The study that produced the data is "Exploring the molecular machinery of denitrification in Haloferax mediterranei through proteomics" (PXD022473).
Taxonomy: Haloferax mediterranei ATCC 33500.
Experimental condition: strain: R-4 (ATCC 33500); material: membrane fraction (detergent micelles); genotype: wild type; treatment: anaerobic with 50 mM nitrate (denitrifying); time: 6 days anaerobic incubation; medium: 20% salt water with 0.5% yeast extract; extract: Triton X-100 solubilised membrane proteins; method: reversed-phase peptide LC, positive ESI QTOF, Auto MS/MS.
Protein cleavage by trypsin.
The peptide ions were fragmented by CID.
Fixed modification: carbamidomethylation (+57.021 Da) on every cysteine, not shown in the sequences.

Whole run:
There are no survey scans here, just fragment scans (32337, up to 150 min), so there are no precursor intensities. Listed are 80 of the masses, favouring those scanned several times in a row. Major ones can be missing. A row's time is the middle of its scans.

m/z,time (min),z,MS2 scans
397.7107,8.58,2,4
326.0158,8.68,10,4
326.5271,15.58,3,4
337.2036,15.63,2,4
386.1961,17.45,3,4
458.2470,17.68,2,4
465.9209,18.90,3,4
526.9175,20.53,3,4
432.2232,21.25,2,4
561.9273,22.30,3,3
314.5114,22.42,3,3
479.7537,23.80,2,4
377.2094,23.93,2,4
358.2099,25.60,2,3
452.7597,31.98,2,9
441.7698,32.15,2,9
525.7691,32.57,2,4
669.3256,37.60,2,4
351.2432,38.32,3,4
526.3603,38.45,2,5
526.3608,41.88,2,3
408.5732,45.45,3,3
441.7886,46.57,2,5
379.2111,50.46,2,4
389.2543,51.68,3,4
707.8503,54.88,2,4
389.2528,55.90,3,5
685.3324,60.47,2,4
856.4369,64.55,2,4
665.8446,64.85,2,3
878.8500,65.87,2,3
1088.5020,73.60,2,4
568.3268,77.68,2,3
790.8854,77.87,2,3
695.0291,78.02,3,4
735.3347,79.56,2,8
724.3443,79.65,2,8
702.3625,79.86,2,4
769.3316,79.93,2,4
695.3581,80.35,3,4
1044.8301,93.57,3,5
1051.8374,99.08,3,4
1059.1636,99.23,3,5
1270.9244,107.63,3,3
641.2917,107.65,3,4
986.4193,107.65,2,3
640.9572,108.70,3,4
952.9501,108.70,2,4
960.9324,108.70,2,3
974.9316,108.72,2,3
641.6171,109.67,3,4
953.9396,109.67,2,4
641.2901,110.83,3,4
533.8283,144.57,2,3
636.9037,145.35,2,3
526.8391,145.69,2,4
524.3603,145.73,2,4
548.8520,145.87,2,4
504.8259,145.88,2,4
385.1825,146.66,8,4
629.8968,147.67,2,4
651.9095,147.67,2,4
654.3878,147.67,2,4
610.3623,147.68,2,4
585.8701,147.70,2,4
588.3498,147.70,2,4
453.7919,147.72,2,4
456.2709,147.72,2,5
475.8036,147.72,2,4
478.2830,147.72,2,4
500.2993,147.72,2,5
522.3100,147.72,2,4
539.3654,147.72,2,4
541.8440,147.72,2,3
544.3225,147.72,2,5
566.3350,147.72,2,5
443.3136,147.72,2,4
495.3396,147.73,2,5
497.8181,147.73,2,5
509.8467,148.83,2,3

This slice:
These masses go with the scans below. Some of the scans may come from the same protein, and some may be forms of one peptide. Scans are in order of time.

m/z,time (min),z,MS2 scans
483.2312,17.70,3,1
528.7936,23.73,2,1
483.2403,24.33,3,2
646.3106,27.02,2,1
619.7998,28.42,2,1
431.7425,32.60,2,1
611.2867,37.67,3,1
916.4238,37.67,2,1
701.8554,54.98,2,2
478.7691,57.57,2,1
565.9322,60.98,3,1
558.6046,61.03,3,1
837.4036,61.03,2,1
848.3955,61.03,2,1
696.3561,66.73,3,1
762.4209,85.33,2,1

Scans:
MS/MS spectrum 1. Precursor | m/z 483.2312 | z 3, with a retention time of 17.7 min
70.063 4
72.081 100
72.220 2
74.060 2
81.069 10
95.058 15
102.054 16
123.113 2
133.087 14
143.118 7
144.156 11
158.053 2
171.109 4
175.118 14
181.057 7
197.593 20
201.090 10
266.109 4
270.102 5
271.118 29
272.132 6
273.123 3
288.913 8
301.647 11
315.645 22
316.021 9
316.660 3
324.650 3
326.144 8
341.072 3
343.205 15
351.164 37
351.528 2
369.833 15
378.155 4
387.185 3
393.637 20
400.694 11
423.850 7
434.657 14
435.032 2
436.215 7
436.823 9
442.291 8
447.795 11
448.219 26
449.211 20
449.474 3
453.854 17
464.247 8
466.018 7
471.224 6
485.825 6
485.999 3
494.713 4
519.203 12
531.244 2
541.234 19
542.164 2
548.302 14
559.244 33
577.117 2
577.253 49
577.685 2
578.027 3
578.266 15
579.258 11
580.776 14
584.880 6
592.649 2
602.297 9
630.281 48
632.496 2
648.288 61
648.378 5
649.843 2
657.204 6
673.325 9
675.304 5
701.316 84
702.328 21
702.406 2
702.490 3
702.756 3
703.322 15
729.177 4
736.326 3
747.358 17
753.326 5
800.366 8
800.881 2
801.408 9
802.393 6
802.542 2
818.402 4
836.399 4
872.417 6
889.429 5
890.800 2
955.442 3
What each peak is: {"72.081": "imm(V)", "74.060": "imm(T)", "102.054": "imm(E)", "175.118": "y1", "201.090": "b3++", "271.118": "b5-H2O++", "272.132": "b2", "273.123": "y2-NH3", "315.645": "b6++", "324.650": "y6++", "351.164": "b7++", "387.185": "int VAES", "400.694": "b8++", "436.215": "b9++", "448.219": "y4", "541.234": "b5-H2O", "559.244": "b5", "577.253": "y5", "630.281": "b6", "648.288": "y6", "673.325": "a7", "701.316": "b7", "747.358": "y7", "818.402": "y8", "872.417": "y9-NH3", "889.429": "y9"}
Peptide call: RDEGTAAVAESADR
Conf.: 99%
Source protein: 2-oxo acid dehydrogenase subunit E2 (pdhC, I3R8Q8)

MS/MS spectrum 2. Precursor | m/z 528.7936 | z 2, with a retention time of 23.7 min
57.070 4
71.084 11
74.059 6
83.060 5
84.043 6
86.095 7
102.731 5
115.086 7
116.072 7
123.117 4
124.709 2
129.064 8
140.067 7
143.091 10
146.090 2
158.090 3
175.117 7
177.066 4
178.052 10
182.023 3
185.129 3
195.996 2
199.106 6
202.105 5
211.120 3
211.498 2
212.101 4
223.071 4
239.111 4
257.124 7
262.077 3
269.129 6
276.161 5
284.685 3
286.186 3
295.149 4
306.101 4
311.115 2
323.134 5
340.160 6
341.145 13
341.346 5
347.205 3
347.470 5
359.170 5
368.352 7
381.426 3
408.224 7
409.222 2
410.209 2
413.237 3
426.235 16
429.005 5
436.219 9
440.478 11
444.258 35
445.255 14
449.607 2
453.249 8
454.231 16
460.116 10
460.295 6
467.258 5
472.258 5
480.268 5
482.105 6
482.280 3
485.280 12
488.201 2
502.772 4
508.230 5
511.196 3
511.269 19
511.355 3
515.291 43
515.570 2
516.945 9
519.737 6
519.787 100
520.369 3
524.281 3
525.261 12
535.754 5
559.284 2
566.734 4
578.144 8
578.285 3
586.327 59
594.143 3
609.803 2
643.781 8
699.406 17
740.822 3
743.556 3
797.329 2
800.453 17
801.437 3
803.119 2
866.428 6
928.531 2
What each peak is: {"74.059": "imm(T)", "84.043": "imm(Q-NH3)", "86.095": "imm(L/I)", "158.090": "y1-NH3", "175.117": "y1", "185.129": "int LA", "239.111": "b2-H2O", "257.124": "b2", "276.161": "y2", "340.160": "b3-H2O", "341.145": "b3-NH3", "347.205": "y3", "426.235": "y4-H2O", "444.258": "y4", "453.249": "b4-H2O", "454.231": "b4-NH3", "515.291": "y5", "519.787": "precursor-H2O++", "524.281": "b5-H2O", "525.261": "b5-NH3", "586.327": "y6", "699.406": "y7", "800.453": "y8", "928.531": "y9"}
Peptide call: QQTLAAPATR
Conf.: 99%
Source protein: 2-oxo acid dehydrogenase subunit E2 (pdhC, I3R8Q8)

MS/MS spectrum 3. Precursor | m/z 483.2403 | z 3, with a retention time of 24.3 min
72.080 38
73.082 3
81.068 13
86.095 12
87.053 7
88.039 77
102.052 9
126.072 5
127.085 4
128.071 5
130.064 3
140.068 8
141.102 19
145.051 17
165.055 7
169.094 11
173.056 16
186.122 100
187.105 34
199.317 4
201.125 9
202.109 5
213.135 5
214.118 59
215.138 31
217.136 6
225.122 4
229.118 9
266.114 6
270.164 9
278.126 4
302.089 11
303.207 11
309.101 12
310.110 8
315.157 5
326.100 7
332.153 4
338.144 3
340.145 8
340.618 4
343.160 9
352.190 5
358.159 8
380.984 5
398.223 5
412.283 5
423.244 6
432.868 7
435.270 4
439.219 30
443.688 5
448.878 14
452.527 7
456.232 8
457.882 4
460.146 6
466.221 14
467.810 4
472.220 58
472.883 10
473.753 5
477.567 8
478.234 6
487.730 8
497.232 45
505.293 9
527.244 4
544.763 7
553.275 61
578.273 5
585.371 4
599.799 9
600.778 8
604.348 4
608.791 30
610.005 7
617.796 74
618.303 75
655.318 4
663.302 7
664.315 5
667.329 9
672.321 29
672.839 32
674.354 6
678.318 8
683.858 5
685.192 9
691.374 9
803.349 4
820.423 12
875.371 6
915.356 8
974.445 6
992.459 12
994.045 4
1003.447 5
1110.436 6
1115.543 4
What each peak is: {"72.080": "imm(V)", "73.082": "imm(V) iso1", "86.095": "imm(L/I)", "186.122": "a2", "214.118": "b2", "343.160": "b3", "358.159": "int EIN[Deamidated]", "439.219": "y8++", "477.567": "precursor-NH3+++", "487.730": "y9-H2O++", "544.763": "y10-NH3++", "553.275": "y10++", "608.791": "y11-H2O++", "617.796": "y11++", "618.303": "y11++ iso1", "667.329": "y12++", "691.374": "y6", "974.445": "y9-H2O", "992.459": "y9"}
Peptide call: NVEIN[Deamidated]GESATEKR
Conf.: 99%
Source protein: 2-oxo acid dehydrogenase subunit E2 (pdhC, I3R8Q8)

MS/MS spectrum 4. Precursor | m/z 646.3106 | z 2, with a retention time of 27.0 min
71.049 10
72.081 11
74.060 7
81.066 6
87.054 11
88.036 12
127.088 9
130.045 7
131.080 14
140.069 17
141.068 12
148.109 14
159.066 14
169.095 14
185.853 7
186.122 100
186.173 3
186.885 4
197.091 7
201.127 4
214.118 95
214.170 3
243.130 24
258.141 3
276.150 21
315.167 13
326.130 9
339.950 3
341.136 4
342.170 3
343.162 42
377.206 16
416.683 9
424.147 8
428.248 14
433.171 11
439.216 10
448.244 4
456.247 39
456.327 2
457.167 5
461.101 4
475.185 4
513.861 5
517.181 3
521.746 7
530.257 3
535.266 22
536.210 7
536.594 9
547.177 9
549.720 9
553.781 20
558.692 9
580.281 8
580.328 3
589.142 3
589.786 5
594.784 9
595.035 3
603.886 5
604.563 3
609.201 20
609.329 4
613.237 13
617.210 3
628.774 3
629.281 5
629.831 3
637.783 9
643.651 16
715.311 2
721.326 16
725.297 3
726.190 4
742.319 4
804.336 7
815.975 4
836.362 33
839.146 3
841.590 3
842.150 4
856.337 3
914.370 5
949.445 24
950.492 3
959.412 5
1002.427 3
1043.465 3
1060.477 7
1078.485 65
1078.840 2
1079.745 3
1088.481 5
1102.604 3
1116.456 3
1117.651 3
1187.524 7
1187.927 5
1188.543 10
Relative to scan 3, the neutral mass is about 156.09 Da lighter. The peaks in common include scan 3's b2 and b3. Shifted by that mass: that scan's y9 to 836.362 (y8 here).
What each peak is: {"72.081": "imm(V)", "74.060": "imm(T)", "87.054": "a1", "186.122": "a2", "197.091": "b2-NH3", "214.118": "b2", "258.141": "y2-H2O", "276.150": "y2", "315.167": "a3", "326.130": "b3-NH3", "343.162": "b3", "377.206": "y3", "428.248": "a4", "439.216": "b4-NH3", "448.244": "y4", "456.247": "b4", "535.266": "y5", "580.281": "y11-H2O++", "637.783": "precursor-NH3++", "721.326": "y7", "836.362": "y8", "949.445": "y9", "1060.477": "y10-H2O", "1078.485": "y10"}
Peptide call: NVEIN[Deamidated]GESATEK
Conf.: 90%
Source protein: 2-oxo acid dehydrogenase subunit E2 (pdhC, I3R8Q8)

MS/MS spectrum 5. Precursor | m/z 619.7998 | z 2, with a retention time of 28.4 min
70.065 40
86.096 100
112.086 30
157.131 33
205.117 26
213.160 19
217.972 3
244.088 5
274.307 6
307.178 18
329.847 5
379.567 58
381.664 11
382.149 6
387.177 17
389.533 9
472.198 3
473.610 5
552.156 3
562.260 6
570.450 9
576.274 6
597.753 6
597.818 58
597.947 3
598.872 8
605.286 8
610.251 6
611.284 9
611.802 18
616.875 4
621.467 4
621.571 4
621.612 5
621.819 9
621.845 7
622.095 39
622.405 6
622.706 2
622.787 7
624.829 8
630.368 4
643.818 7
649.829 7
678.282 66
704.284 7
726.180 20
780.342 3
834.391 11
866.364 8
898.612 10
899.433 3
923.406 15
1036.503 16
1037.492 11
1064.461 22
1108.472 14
What each peak is: none made
Peptide call: no reliable match

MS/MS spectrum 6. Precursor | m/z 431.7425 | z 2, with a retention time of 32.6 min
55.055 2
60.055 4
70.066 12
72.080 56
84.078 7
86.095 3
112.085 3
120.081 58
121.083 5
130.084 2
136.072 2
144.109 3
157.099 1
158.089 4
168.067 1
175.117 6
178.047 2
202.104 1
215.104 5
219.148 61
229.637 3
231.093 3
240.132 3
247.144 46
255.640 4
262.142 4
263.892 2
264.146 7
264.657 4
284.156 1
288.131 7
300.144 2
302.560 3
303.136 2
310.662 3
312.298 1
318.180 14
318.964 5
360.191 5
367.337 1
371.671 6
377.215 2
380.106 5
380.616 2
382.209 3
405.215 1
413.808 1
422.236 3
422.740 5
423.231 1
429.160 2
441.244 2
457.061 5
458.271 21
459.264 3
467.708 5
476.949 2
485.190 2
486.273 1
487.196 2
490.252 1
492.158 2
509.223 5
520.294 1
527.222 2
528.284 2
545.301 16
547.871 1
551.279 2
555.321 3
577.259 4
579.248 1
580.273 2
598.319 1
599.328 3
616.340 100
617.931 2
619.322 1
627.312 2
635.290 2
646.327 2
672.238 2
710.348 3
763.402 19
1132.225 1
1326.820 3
What each peak is: {"70.066": "imm(P)", "72.080": "imm(V)", "120.081": "imm(F)", "121.083": "imm(F) iso1", "175.117": "y1", "219.148": "a2", "229.637": "y4++", "247.144": "b2", "264.146": "y5-H2O++", "318.180": "b3", "377.215": "a4", "382.209": "y7++", "405.215": "b4", "422.740": "precursor-H2O++", "423.231": "precursor-NH3++", "441.244": "y4-NH3", "458.271": "y4", "528.284": "y5-NH3", "545.301": "y5", "598.319": "y6-H2O", "616.340": "y6", "763.402": "y7"}
Peptide call: VFASPSVR
Conf.: 99%
Source protein: 2-oxo acid dehydrogenase subunit E2 (pdhC, I3R8Q8)

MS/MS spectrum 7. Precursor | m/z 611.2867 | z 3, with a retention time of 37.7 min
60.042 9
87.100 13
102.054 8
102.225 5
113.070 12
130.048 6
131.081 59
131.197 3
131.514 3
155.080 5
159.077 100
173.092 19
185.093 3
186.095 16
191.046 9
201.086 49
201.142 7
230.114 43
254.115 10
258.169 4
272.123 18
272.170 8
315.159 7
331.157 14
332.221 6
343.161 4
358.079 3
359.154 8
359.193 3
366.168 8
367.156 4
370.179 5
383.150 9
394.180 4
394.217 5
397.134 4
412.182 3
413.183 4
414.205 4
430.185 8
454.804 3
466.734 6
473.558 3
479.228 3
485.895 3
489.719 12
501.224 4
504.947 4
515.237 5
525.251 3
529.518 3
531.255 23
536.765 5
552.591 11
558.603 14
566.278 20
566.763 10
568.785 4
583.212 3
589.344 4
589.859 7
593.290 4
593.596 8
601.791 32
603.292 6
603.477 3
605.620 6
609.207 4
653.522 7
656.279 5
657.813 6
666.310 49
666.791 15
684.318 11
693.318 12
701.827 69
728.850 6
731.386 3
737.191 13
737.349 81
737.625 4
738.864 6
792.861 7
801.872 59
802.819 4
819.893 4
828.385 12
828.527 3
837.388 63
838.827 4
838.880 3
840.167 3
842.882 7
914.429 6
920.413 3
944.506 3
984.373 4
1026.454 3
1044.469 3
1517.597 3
What each peak is: {"102.054": "imm(E)", "131.081": "a2", "159.077": "b2", "173.092": "int AE-CO", "201.086": "int AE", "230.114": "b3", "254.115": "int AAE-H2O", "272.123": "int AAE", "272.170": "y2", "343.161": "int AAEA", "359.154": "b4", "412.182": "b5-H2O", "430.185": "b5", "501.224": "b6", "566.278": "y10++", "593.290": "y11-NH3++", "601.791": "y11++", "605.620": "precursor-NH3+++", "666.310": "y12++", "693.318": "y13-NH3++", "701.827": "y13++", "728.850": "y14-NH3++", "731.386": "y6", "737.349": "y14++", "792.861": "y15-H2O++", "801.872": "y15++", "828.385": "y16-H2O++", "837.388": "y16++", "914.429": "y8-NH3"}
Peptide call: SAAEAAEAAEEAESSRPR
Conf.: 99%
Source protein: 2-oxo acid dehydrogenase subunit E2 (pdhC, I3R8Q8)

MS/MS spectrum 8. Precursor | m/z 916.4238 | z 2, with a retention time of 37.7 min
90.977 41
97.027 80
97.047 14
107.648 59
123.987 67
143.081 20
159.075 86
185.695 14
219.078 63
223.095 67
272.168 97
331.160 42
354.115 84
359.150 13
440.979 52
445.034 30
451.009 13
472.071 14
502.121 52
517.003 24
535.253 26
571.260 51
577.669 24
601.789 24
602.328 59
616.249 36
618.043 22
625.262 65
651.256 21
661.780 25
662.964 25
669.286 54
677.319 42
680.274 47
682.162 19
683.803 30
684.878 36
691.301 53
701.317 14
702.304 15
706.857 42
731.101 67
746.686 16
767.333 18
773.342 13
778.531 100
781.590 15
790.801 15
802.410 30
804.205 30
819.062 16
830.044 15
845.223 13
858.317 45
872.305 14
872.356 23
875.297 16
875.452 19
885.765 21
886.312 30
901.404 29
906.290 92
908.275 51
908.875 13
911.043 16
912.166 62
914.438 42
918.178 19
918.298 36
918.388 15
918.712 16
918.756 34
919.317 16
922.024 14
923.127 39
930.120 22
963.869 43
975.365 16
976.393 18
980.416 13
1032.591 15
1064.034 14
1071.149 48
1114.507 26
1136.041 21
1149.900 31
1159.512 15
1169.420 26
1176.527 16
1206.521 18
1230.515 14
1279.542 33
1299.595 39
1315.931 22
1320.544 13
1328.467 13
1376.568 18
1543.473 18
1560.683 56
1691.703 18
The same neutral mass as scan 7, in a different charge state and at about the same time. The peaks in common include scan 7's b2, b4, y2 and y11++.
What each peak is: {"159.075": "b2", "272.168": "y2", "331.160": "a4", "359.150": "b4", "601.789": "y11++", "602.328": "y5", "701.317": "b8", "802.410": "y7", "901.404": "b10", "914.438": "y8-NH3", "1114.507": "y10-NH3", "1230.515": "b13", "1560.683": "b16"}
Peptide call: SAAEAAEAAEEAESSRPR
Conf.: 90%
Source protein: 2-oxo acid dehydrogenase subunit E2 (pdhC, I3R8Q8)

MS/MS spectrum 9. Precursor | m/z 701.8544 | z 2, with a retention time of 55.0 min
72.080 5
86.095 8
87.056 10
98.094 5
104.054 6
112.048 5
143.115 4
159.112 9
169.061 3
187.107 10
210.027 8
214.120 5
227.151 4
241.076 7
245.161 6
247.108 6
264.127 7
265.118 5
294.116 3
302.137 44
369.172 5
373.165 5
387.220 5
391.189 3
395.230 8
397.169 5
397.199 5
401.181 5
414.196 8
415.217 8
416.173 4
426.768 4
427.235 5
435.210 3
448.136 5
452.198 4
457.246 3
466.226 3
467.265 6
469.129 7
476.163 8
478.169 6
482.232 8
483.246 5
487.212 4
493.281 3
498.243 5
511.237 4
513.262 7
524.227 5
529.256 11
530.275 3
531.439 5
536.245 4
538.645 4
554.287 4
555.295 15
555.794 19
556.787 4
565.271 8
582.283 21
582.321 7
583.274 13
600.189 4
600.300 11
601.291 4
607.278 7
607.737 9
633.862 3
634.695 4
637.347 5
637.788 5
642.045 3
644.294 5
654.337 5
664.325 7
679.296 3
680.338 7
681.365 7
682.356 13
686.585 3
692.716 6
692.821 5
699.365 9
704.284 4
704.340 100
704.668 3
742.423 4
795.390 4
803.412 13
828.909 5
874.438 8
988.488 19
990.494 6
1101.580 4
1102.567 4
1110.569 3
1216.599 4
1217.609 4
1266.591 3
What each peak is: {"72.080": "imm(V)", "86.095": "imm(L/I)", "87.056": "imm(N)", "104.054": "imm(M)", "159.112": "a2", "187.107": "b2", "302.137": "b3", "414.196": "int DLNA", "415.217": "b4", "435.210": "y3", "529.256": "b5", "536.245": "y4", "582.283": "b6-H2O", "583.274": "b6-NH3", "600.300": "b6", "607.278": "y5", "681.365": "b7-H2O", "699.365": "b7", "704.340": "y6", "803.412": "y7", "874.438": "y8", "988.488": "y9", "1101.580": "y10", "1216.599": "y11", "1217.609": "y11 iso1"}
Peptide call: SVDLNAVPATEMR
Conf.: 99%
Source protein: 2-oxo acid dehydrogenase subunit E2 (pdhC, I3R8Q8)

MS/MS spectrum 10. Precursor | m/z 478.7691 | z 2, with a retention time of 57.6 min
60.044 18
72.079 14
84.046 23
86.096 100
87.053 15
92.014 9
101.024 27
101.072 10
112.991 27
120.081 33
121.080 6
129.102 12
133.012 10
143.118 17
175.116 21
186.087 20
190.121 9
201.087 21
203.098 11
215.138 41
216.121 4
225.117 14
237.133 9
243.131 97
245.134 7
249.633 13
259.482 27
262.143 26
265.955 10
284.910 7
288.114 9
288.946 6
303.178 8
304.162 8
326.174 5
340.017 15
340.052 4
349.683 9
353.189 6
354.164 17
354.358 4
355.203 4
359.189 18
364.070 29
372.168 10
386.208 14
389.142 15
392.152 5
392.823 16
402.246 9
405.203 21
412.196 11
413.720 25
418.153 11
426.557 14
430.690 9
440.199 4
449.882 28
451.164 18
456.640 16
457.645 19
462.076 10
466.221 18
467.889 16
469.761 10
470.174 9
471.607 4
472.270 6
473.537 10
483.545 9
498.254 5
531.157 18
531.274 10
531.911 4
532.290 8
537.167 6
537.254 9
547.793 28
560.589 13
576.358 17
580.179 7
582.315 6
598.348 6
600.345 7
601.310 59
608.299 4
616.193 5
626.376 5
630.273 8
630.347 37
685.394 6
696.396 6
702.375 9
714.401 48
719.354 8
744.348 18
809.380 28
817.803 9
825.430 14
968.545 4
What each peak is: {"86.096": "imm(L/I)", "129.102": "y1-H2O", "215.138": "a2", "225.117": "b2-H2O", "243.131": "b2", "262.143": "y2", "359.189": "y3", "413.720": "y7-NH3++", "469.761": "precursor-H2O++", "472.270": "y4", "598.348": "b5", "601.310": "y5", "696.396": "y6-H2O", "714.401": "y6", "825.430": "y7-H2O"}
Peptide call: LEIEIPDK
Conf.: 99%
Source protein: Uncharacterized protein (HFX_1680, I3R576)

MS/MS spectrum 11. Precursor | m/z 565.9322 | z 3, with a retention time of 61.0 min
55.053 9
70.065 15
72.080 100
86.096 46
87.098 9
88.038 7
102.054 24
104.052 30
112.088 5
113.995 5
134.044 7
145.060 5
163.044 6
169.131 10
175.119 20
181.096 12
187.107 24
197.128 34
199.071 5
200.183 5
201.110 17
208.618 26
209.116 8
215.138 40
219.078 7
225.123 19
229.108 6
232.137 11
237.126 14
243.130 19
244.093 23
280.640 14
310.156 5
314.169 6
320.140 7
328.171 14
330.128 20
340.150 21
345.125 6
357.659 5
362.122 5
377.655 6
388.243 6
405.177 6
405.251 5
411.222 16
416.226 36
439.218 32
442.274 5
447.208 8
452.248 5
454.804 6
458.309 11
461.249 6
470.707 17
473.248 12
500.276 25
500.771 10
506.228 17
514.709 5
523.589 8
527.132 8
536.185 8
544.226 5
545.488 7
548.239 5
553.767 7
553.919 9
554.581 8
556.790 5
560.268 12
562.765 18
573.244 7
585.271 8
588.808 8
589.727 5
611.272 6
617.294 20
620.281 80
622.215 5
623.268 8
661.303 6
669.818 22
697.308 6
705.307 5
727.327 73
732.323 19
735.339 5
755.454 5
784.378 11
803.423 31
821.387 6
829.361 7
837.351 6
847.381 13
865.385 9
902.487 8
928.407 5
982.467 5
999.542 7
What each peak is: {"70.065": "imm(P)", "72.080": "imm(V)", "86.096": "imm(L/I)", "87.098": "imm(L/I) iso1", "88.038": "imm(D)", "102.054": "a1", "112.088": "imm(R-NH3)", "145.060": "int GS", "175.119": "y1", "187.107": "int SV", "208.618": "y4++", "215.138": "a2", "225.123": "b2-H2O", "232.137": "y2", "237.126": "y5++", "243.130": "b2", "280.640": "y6++", "330.128": "int DVD", "340.150": "b3-H2O", "377.655": "y8++", "416.226": "y4", "439.218": "b4-H2O", "470.707": "y10++", "473.248": "y5", "506.228": "y11++", "553.767": "y12-H2O++", "560.268": "y6", "562.765": "y12++", "611.272": "y13-H2O++", "617.294": "y7", "620.281": "y13++", "661.303": "y14-NH3++", "669.818": "y14++", "727.327": "y15++"}
Peptide call: ELDVDLASVDGSGPSGR with a sodium ion in place of a proton (+21.982 Da) (unlocalised)
Conf.: 90%
Source protein: 2-oxo acid dehydrogenase subunit E2 (pdhC, I3R8Q8)

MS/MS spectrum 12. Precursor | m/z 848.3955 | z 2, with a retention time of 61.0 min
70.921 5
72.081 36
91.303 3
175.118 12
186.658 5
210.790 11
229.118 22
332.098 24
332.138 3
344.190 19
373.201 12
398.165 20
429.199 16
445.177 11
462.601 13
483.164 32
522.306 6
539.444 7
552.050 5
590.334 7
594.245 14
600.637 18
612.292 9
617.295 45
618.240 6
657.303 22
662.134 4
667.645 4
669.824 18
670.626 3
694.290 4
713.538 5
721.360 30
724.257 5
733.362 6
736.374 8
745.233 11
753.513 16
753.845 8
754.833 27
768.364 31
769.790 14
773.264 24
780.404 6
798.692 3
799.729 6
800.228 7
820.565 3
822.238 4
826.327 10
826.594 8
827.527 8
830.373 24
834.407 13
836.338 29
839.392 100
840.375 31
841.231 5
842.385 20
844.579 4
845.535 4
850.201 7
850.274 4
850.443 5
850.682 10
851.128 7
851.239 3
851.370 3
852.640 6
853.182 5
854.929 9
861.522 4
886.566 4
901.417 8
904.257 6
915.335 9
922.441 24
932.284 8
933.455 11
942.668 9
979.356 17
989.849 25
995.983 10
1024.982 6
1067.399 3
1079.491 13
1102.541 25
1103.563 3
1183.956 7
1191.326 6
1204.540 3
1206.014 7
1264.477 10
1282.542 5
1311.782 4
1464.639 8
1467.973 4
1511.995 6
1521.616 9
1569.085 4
What each peak is: none made
Peptide call: no reliable match

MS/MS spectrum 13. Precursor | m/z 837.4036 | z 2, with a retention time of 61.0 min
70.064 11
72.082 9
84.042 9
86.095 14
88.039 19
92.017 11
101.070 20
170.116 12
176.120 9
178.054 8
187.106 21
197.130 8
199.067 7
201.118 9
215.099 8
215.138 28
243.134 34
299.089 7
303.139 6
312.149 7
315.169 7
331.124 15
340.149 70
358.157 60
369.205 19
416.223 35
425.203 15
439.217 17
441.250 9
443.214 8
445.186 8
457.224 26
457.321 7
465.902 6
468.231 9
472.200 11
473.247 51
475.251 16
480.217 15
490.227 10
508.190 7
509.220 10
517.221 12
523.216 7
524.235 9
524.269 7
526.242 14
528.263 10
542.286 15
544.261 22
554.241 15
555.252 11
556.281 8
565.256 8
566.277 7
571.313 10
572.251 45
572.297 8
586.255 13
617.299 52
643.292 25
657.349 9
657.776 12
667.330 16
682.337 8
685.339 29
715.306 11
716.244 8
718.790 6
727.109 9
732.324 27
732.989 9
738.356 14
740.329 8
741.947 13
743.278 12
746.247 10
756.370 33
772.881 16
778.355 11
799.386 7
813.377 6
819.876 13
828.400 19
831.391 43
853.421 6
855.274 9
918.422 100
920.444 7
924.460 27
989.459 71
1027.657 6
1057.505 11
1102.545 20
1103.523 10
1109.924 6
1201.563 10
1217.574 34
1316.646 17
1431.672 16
Compared with scan 11, the neutral mass is about 21.98 Da lighter. The peaks in common include scan 11's b2, y4, y5 and y7.
What each peak is: {"70.064": "imm(P)", "72.082": "imm(V)", "86.095": "imm(L/I)", "88.039": "imm(D)", "187.106": "int SV", "215.138": "a2", "243.134": "b2", "340.149": "b3-H2O", "358.157": "b3", "416.223": "y4", "439.217": "b4-H2O", "443.214": "int LDVD", "457.224": "b4", "473.247": "y5", "544.261": "a5", "554.241": "b5-H2O", "572.251": "b5", "617.299": "y7", "667.330": "b6-H2O", "685.339": "b6", "715.306": "y8-NH3", "732.324": "y8", "738.356": "b7-H2O", "756.370": "b7", "772.881": "y16++", "813.377": "y9-H2O", "828.400": "precursor-H2O++", "831.391": "y9", "918.422": "y10", "924.460": "b9-H2O", "989.459": "y11", "1057.505": "b10", "1102.545": "y12", "1201.563": "b12", "1217.574": "y13", "1316.646": "y14", "1431.672": "y15"}
Peptide call: ELDVDLASVDGSGPSGR
Conf.: 99%
Source protein: 2-oxo acid dehydrogenase subunit E2 (pdhC, I3R8Q8)

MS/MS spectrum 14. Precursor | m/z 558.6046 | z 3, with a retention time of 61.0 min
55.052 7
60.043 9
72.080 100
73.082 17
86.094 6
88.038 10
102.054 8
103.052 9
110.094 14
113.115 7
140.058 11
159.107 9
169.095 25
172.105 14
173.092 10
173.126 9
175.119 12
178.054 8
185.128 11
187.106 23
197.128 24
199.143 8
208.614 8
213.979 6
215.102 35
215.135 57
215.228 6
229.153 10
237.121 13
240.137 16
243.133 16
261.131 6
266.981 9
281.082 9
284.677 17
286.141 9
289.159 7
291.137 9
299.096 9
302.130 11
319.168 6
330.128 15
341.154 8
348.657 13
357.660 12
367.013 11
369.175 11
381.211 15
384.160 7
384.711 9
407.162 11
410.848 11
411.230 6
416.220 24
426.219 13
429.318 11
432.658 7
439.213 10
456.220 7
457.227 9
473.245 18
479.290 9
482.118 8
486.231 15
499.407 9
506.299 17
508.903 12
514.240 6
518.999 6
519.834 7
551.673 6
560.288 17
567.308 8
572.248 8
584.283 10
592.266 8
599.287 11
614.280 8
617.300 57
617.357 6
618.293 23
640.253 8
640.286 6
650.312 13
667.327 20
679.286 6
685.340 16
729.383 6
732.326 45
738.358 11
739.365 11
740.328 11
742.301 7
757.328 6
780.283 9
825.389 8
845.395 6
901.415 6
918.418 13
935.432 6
The same neutral mass as scan 13, in a different charge state and at about the same time. The peaks in common include scan 13's b4, b5, b6, y4, y5, y7, y8 and y10.
What each peak is: {"60.043": "imm(S)", "72.080": "imm(V)", "73.082": "imm(V) iso1", "86.094": "imm(L/I)", "88.038": "imm(D)", "102.054": "a1", "169.095": "int SV-H2O", "175.119": "y1", "185.128": "int LA", "187.106": "int SV", "208.614": "y4++", "215.102": "int DV", "215.135": "a2", "243.133": "b2", "319.168": "y3", "330.128": "int DVD", "357.660": "y8-H2O++", "416.220": "y4", "439.213": "b4-H2O", "456.220": "y5-NH3", "457.227": "b4", "473.245": "y5", "486.231": "y11-H2O++", "560.288": "y6", "572.248": "b5", "599.287": "y7-H2O", "617.300": "y7", "650.312": "y14-NH3++", "667.327": "b6-H2O", "685.340": "b6", "732.326": "y8", "738.358": "b7-H2O", "825.389": "b8-H2O", "901.415": "y10-NH3", "918.418": "y10"}
Peptide call: ELDVDLASVDGSGPSGR
Conf.: 99%
Source protein: 2-oxo acid dehydrogenase subunit E2 (pdhC, I3R8Q8)

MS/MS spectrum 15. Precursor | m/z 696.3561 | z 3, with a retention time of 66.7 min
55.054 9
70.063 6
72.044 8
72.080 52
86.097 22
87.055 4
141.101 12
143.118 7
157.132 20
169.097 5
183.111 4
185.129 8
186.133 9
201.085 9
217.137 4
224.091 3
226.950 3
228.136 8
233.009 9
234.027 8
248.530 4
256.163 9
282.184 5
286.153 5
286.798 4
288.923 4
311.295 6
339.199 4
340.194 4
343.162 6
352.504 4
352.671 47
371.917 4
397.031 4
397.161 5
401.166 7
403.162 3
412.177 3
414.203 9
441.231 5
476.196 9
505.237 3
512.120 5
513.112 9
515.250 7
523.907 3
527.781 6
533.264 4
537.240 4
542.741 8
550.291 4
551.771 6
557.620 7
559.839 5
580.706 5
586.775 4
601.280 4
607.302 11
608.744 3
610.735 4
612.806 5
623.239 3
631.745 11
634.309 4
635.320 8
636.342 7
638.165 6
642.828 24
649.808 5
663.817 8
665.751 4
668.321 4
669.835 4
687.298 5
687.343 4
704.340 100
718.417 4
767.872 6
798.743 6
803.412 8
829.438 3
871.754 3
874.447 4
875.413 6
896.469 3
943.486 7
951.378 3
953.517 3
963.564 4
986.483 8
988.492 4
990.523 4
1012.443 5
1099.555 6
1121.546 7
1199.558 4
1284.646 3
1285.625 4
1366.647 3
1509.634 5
What each peak is: {"70.063": "imm(P)", "72.080": "imm(V)", "86.097": "imm(L/I)", "87.055": "imm(N)", "141.101": "int PA-CO", "157.132": "a2", "169.097": "int PA", "185.129": "b2", "228.136": "int LN", "256.163": "b3", "343.162": "int DLN", "352.671": "y6++", "414.203": "int DLNA", "550.291": "b10++", "607.302": "b11++", "634.309": "b12-NH3++", "642.828": "b12++", "668.321": "b6-NH3", "704.340": "y6", "803.412": "y7", "874.447": "y8", "986.483": "b9", "988.492": "y9", "1099.555": "b10", "1199.558": "y11-NH3", "1284.646": "b12"}
Peptide call: ALAEEK[Carbamyl]SVDLNAVPATEMR
Conf.: 25%
Alternative assignments: [Carbamyl]-ALAEEKSVDLNAVPATEMR [5%]; anything else [70%]
Localization is not certain.
Source protein: 2-oxo acid dehydrogenase subunit E2 (pdhC, I3R8Q8), if the peptide is right

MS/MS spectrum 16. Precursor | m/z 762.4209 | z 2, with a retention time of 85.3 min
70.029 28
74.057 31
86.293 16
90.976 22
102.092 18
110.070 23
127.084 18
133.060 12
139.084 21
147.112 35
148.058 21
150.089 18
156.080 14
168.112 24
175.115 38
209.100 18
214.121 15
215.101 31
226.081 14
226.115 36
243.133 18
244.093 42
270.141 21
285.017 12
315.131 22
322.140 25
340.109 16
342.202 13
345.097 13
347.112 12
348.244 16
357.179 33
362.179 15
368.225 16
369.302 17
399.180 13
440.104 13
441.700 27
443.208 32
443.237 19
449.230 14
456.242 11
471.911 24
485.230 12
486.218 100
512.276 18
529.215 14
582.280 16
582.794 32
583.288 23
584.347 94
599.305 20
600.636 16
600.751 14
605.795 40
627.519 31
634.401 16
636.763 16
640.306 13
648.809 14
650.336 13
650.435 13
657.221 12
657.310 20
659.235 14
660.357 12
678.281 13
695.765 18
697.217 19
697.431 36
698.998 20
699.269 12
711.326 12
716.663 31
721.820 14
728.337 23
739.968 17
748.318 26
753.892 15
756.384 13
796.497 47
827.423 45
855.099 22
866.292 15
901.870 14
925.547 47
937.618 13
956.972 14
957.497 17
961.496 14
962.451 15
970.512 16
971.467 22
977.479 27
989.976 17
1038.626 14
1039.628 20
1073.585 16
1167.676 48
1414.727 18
What each peak is: {"226.081": "b2-H2O", "244.093": "b2", "342.202": "int IEV", "357.179": "b3", "486.218": "b4", "582.280": "b5-NH3", "584.347": "y5", "599.305": "b5", "697.431": "y6", "711.326": "b6-NH3", "728.337": "b6", "796.497": "y7", "827.423": "b7", "925.547": "y8", "1038.626": "y9", "1167.676": "y10"}
Peptide call: DQIEIEVLPQALR
Conf.: 90%
Source protein: Uncharacterized protein (HFX_1680, I3R576)

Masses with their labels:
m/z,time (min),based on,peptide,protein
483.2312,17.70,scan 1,RDEGTAAVAESADR,pdhC
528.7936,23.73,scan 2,QQTLAAPATR,pdhC
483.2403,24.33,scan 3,NVEIN[Deamidated]GESATEKR,pdhC
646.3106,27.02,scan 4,NVEIN[Deamidated]GESATEK,pdhC
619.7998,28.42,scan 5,unknown,-
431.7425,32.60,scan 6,VFASPSVR,pdhC
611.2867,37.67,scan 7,SAAEAAEAAEEAESSRPR,pdhC
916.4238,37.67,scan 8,SAAEAAEAAEEAESSRPR,pdhC
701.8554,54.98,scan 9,SVDLNAVPATEMR,pdhC
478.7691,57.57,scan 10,LEIEIPDK,Uncharacterized protein (I3R576)
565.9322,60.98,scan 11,"ELDVDLASVDGSGPSGR and a sodium ion in place of a proton (+21.982 Da), position not fixed by the fragments",pdhC
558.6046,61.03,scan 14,ELDVDLASVDGSGPSGR,pdhC
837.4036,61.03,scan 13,ELDVDLASVDGSGPSGR,pdhC
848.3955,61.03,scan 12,unknown,-
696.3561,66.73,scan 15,ALAEEK[Carbamyl]SVDLNAVPATEMR (only a guess),"pdhC, if the peptide is right"
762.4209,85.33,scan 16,DQIEIEVLPQALR,Uncharacterized protein (I3R576)

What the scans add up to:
- Scans 1, 2, 3, 4, 6, 7, 8, 9, 11, 13 and 14: 8 peptides of 2-oxo acid dehydrogenase subunit E2 (pdhC, I3R8Q8). These scans cover residues 113-120, 125-141, 149-202 and 209-221 of its 500 residues. Scan 15 may belong here too.
- Scans 10 and 16: 2 peptides of Uncharacterized protein (HFX_1680, I3R576). These scans cover residues 3-10 and 27-39 of its 66 residues.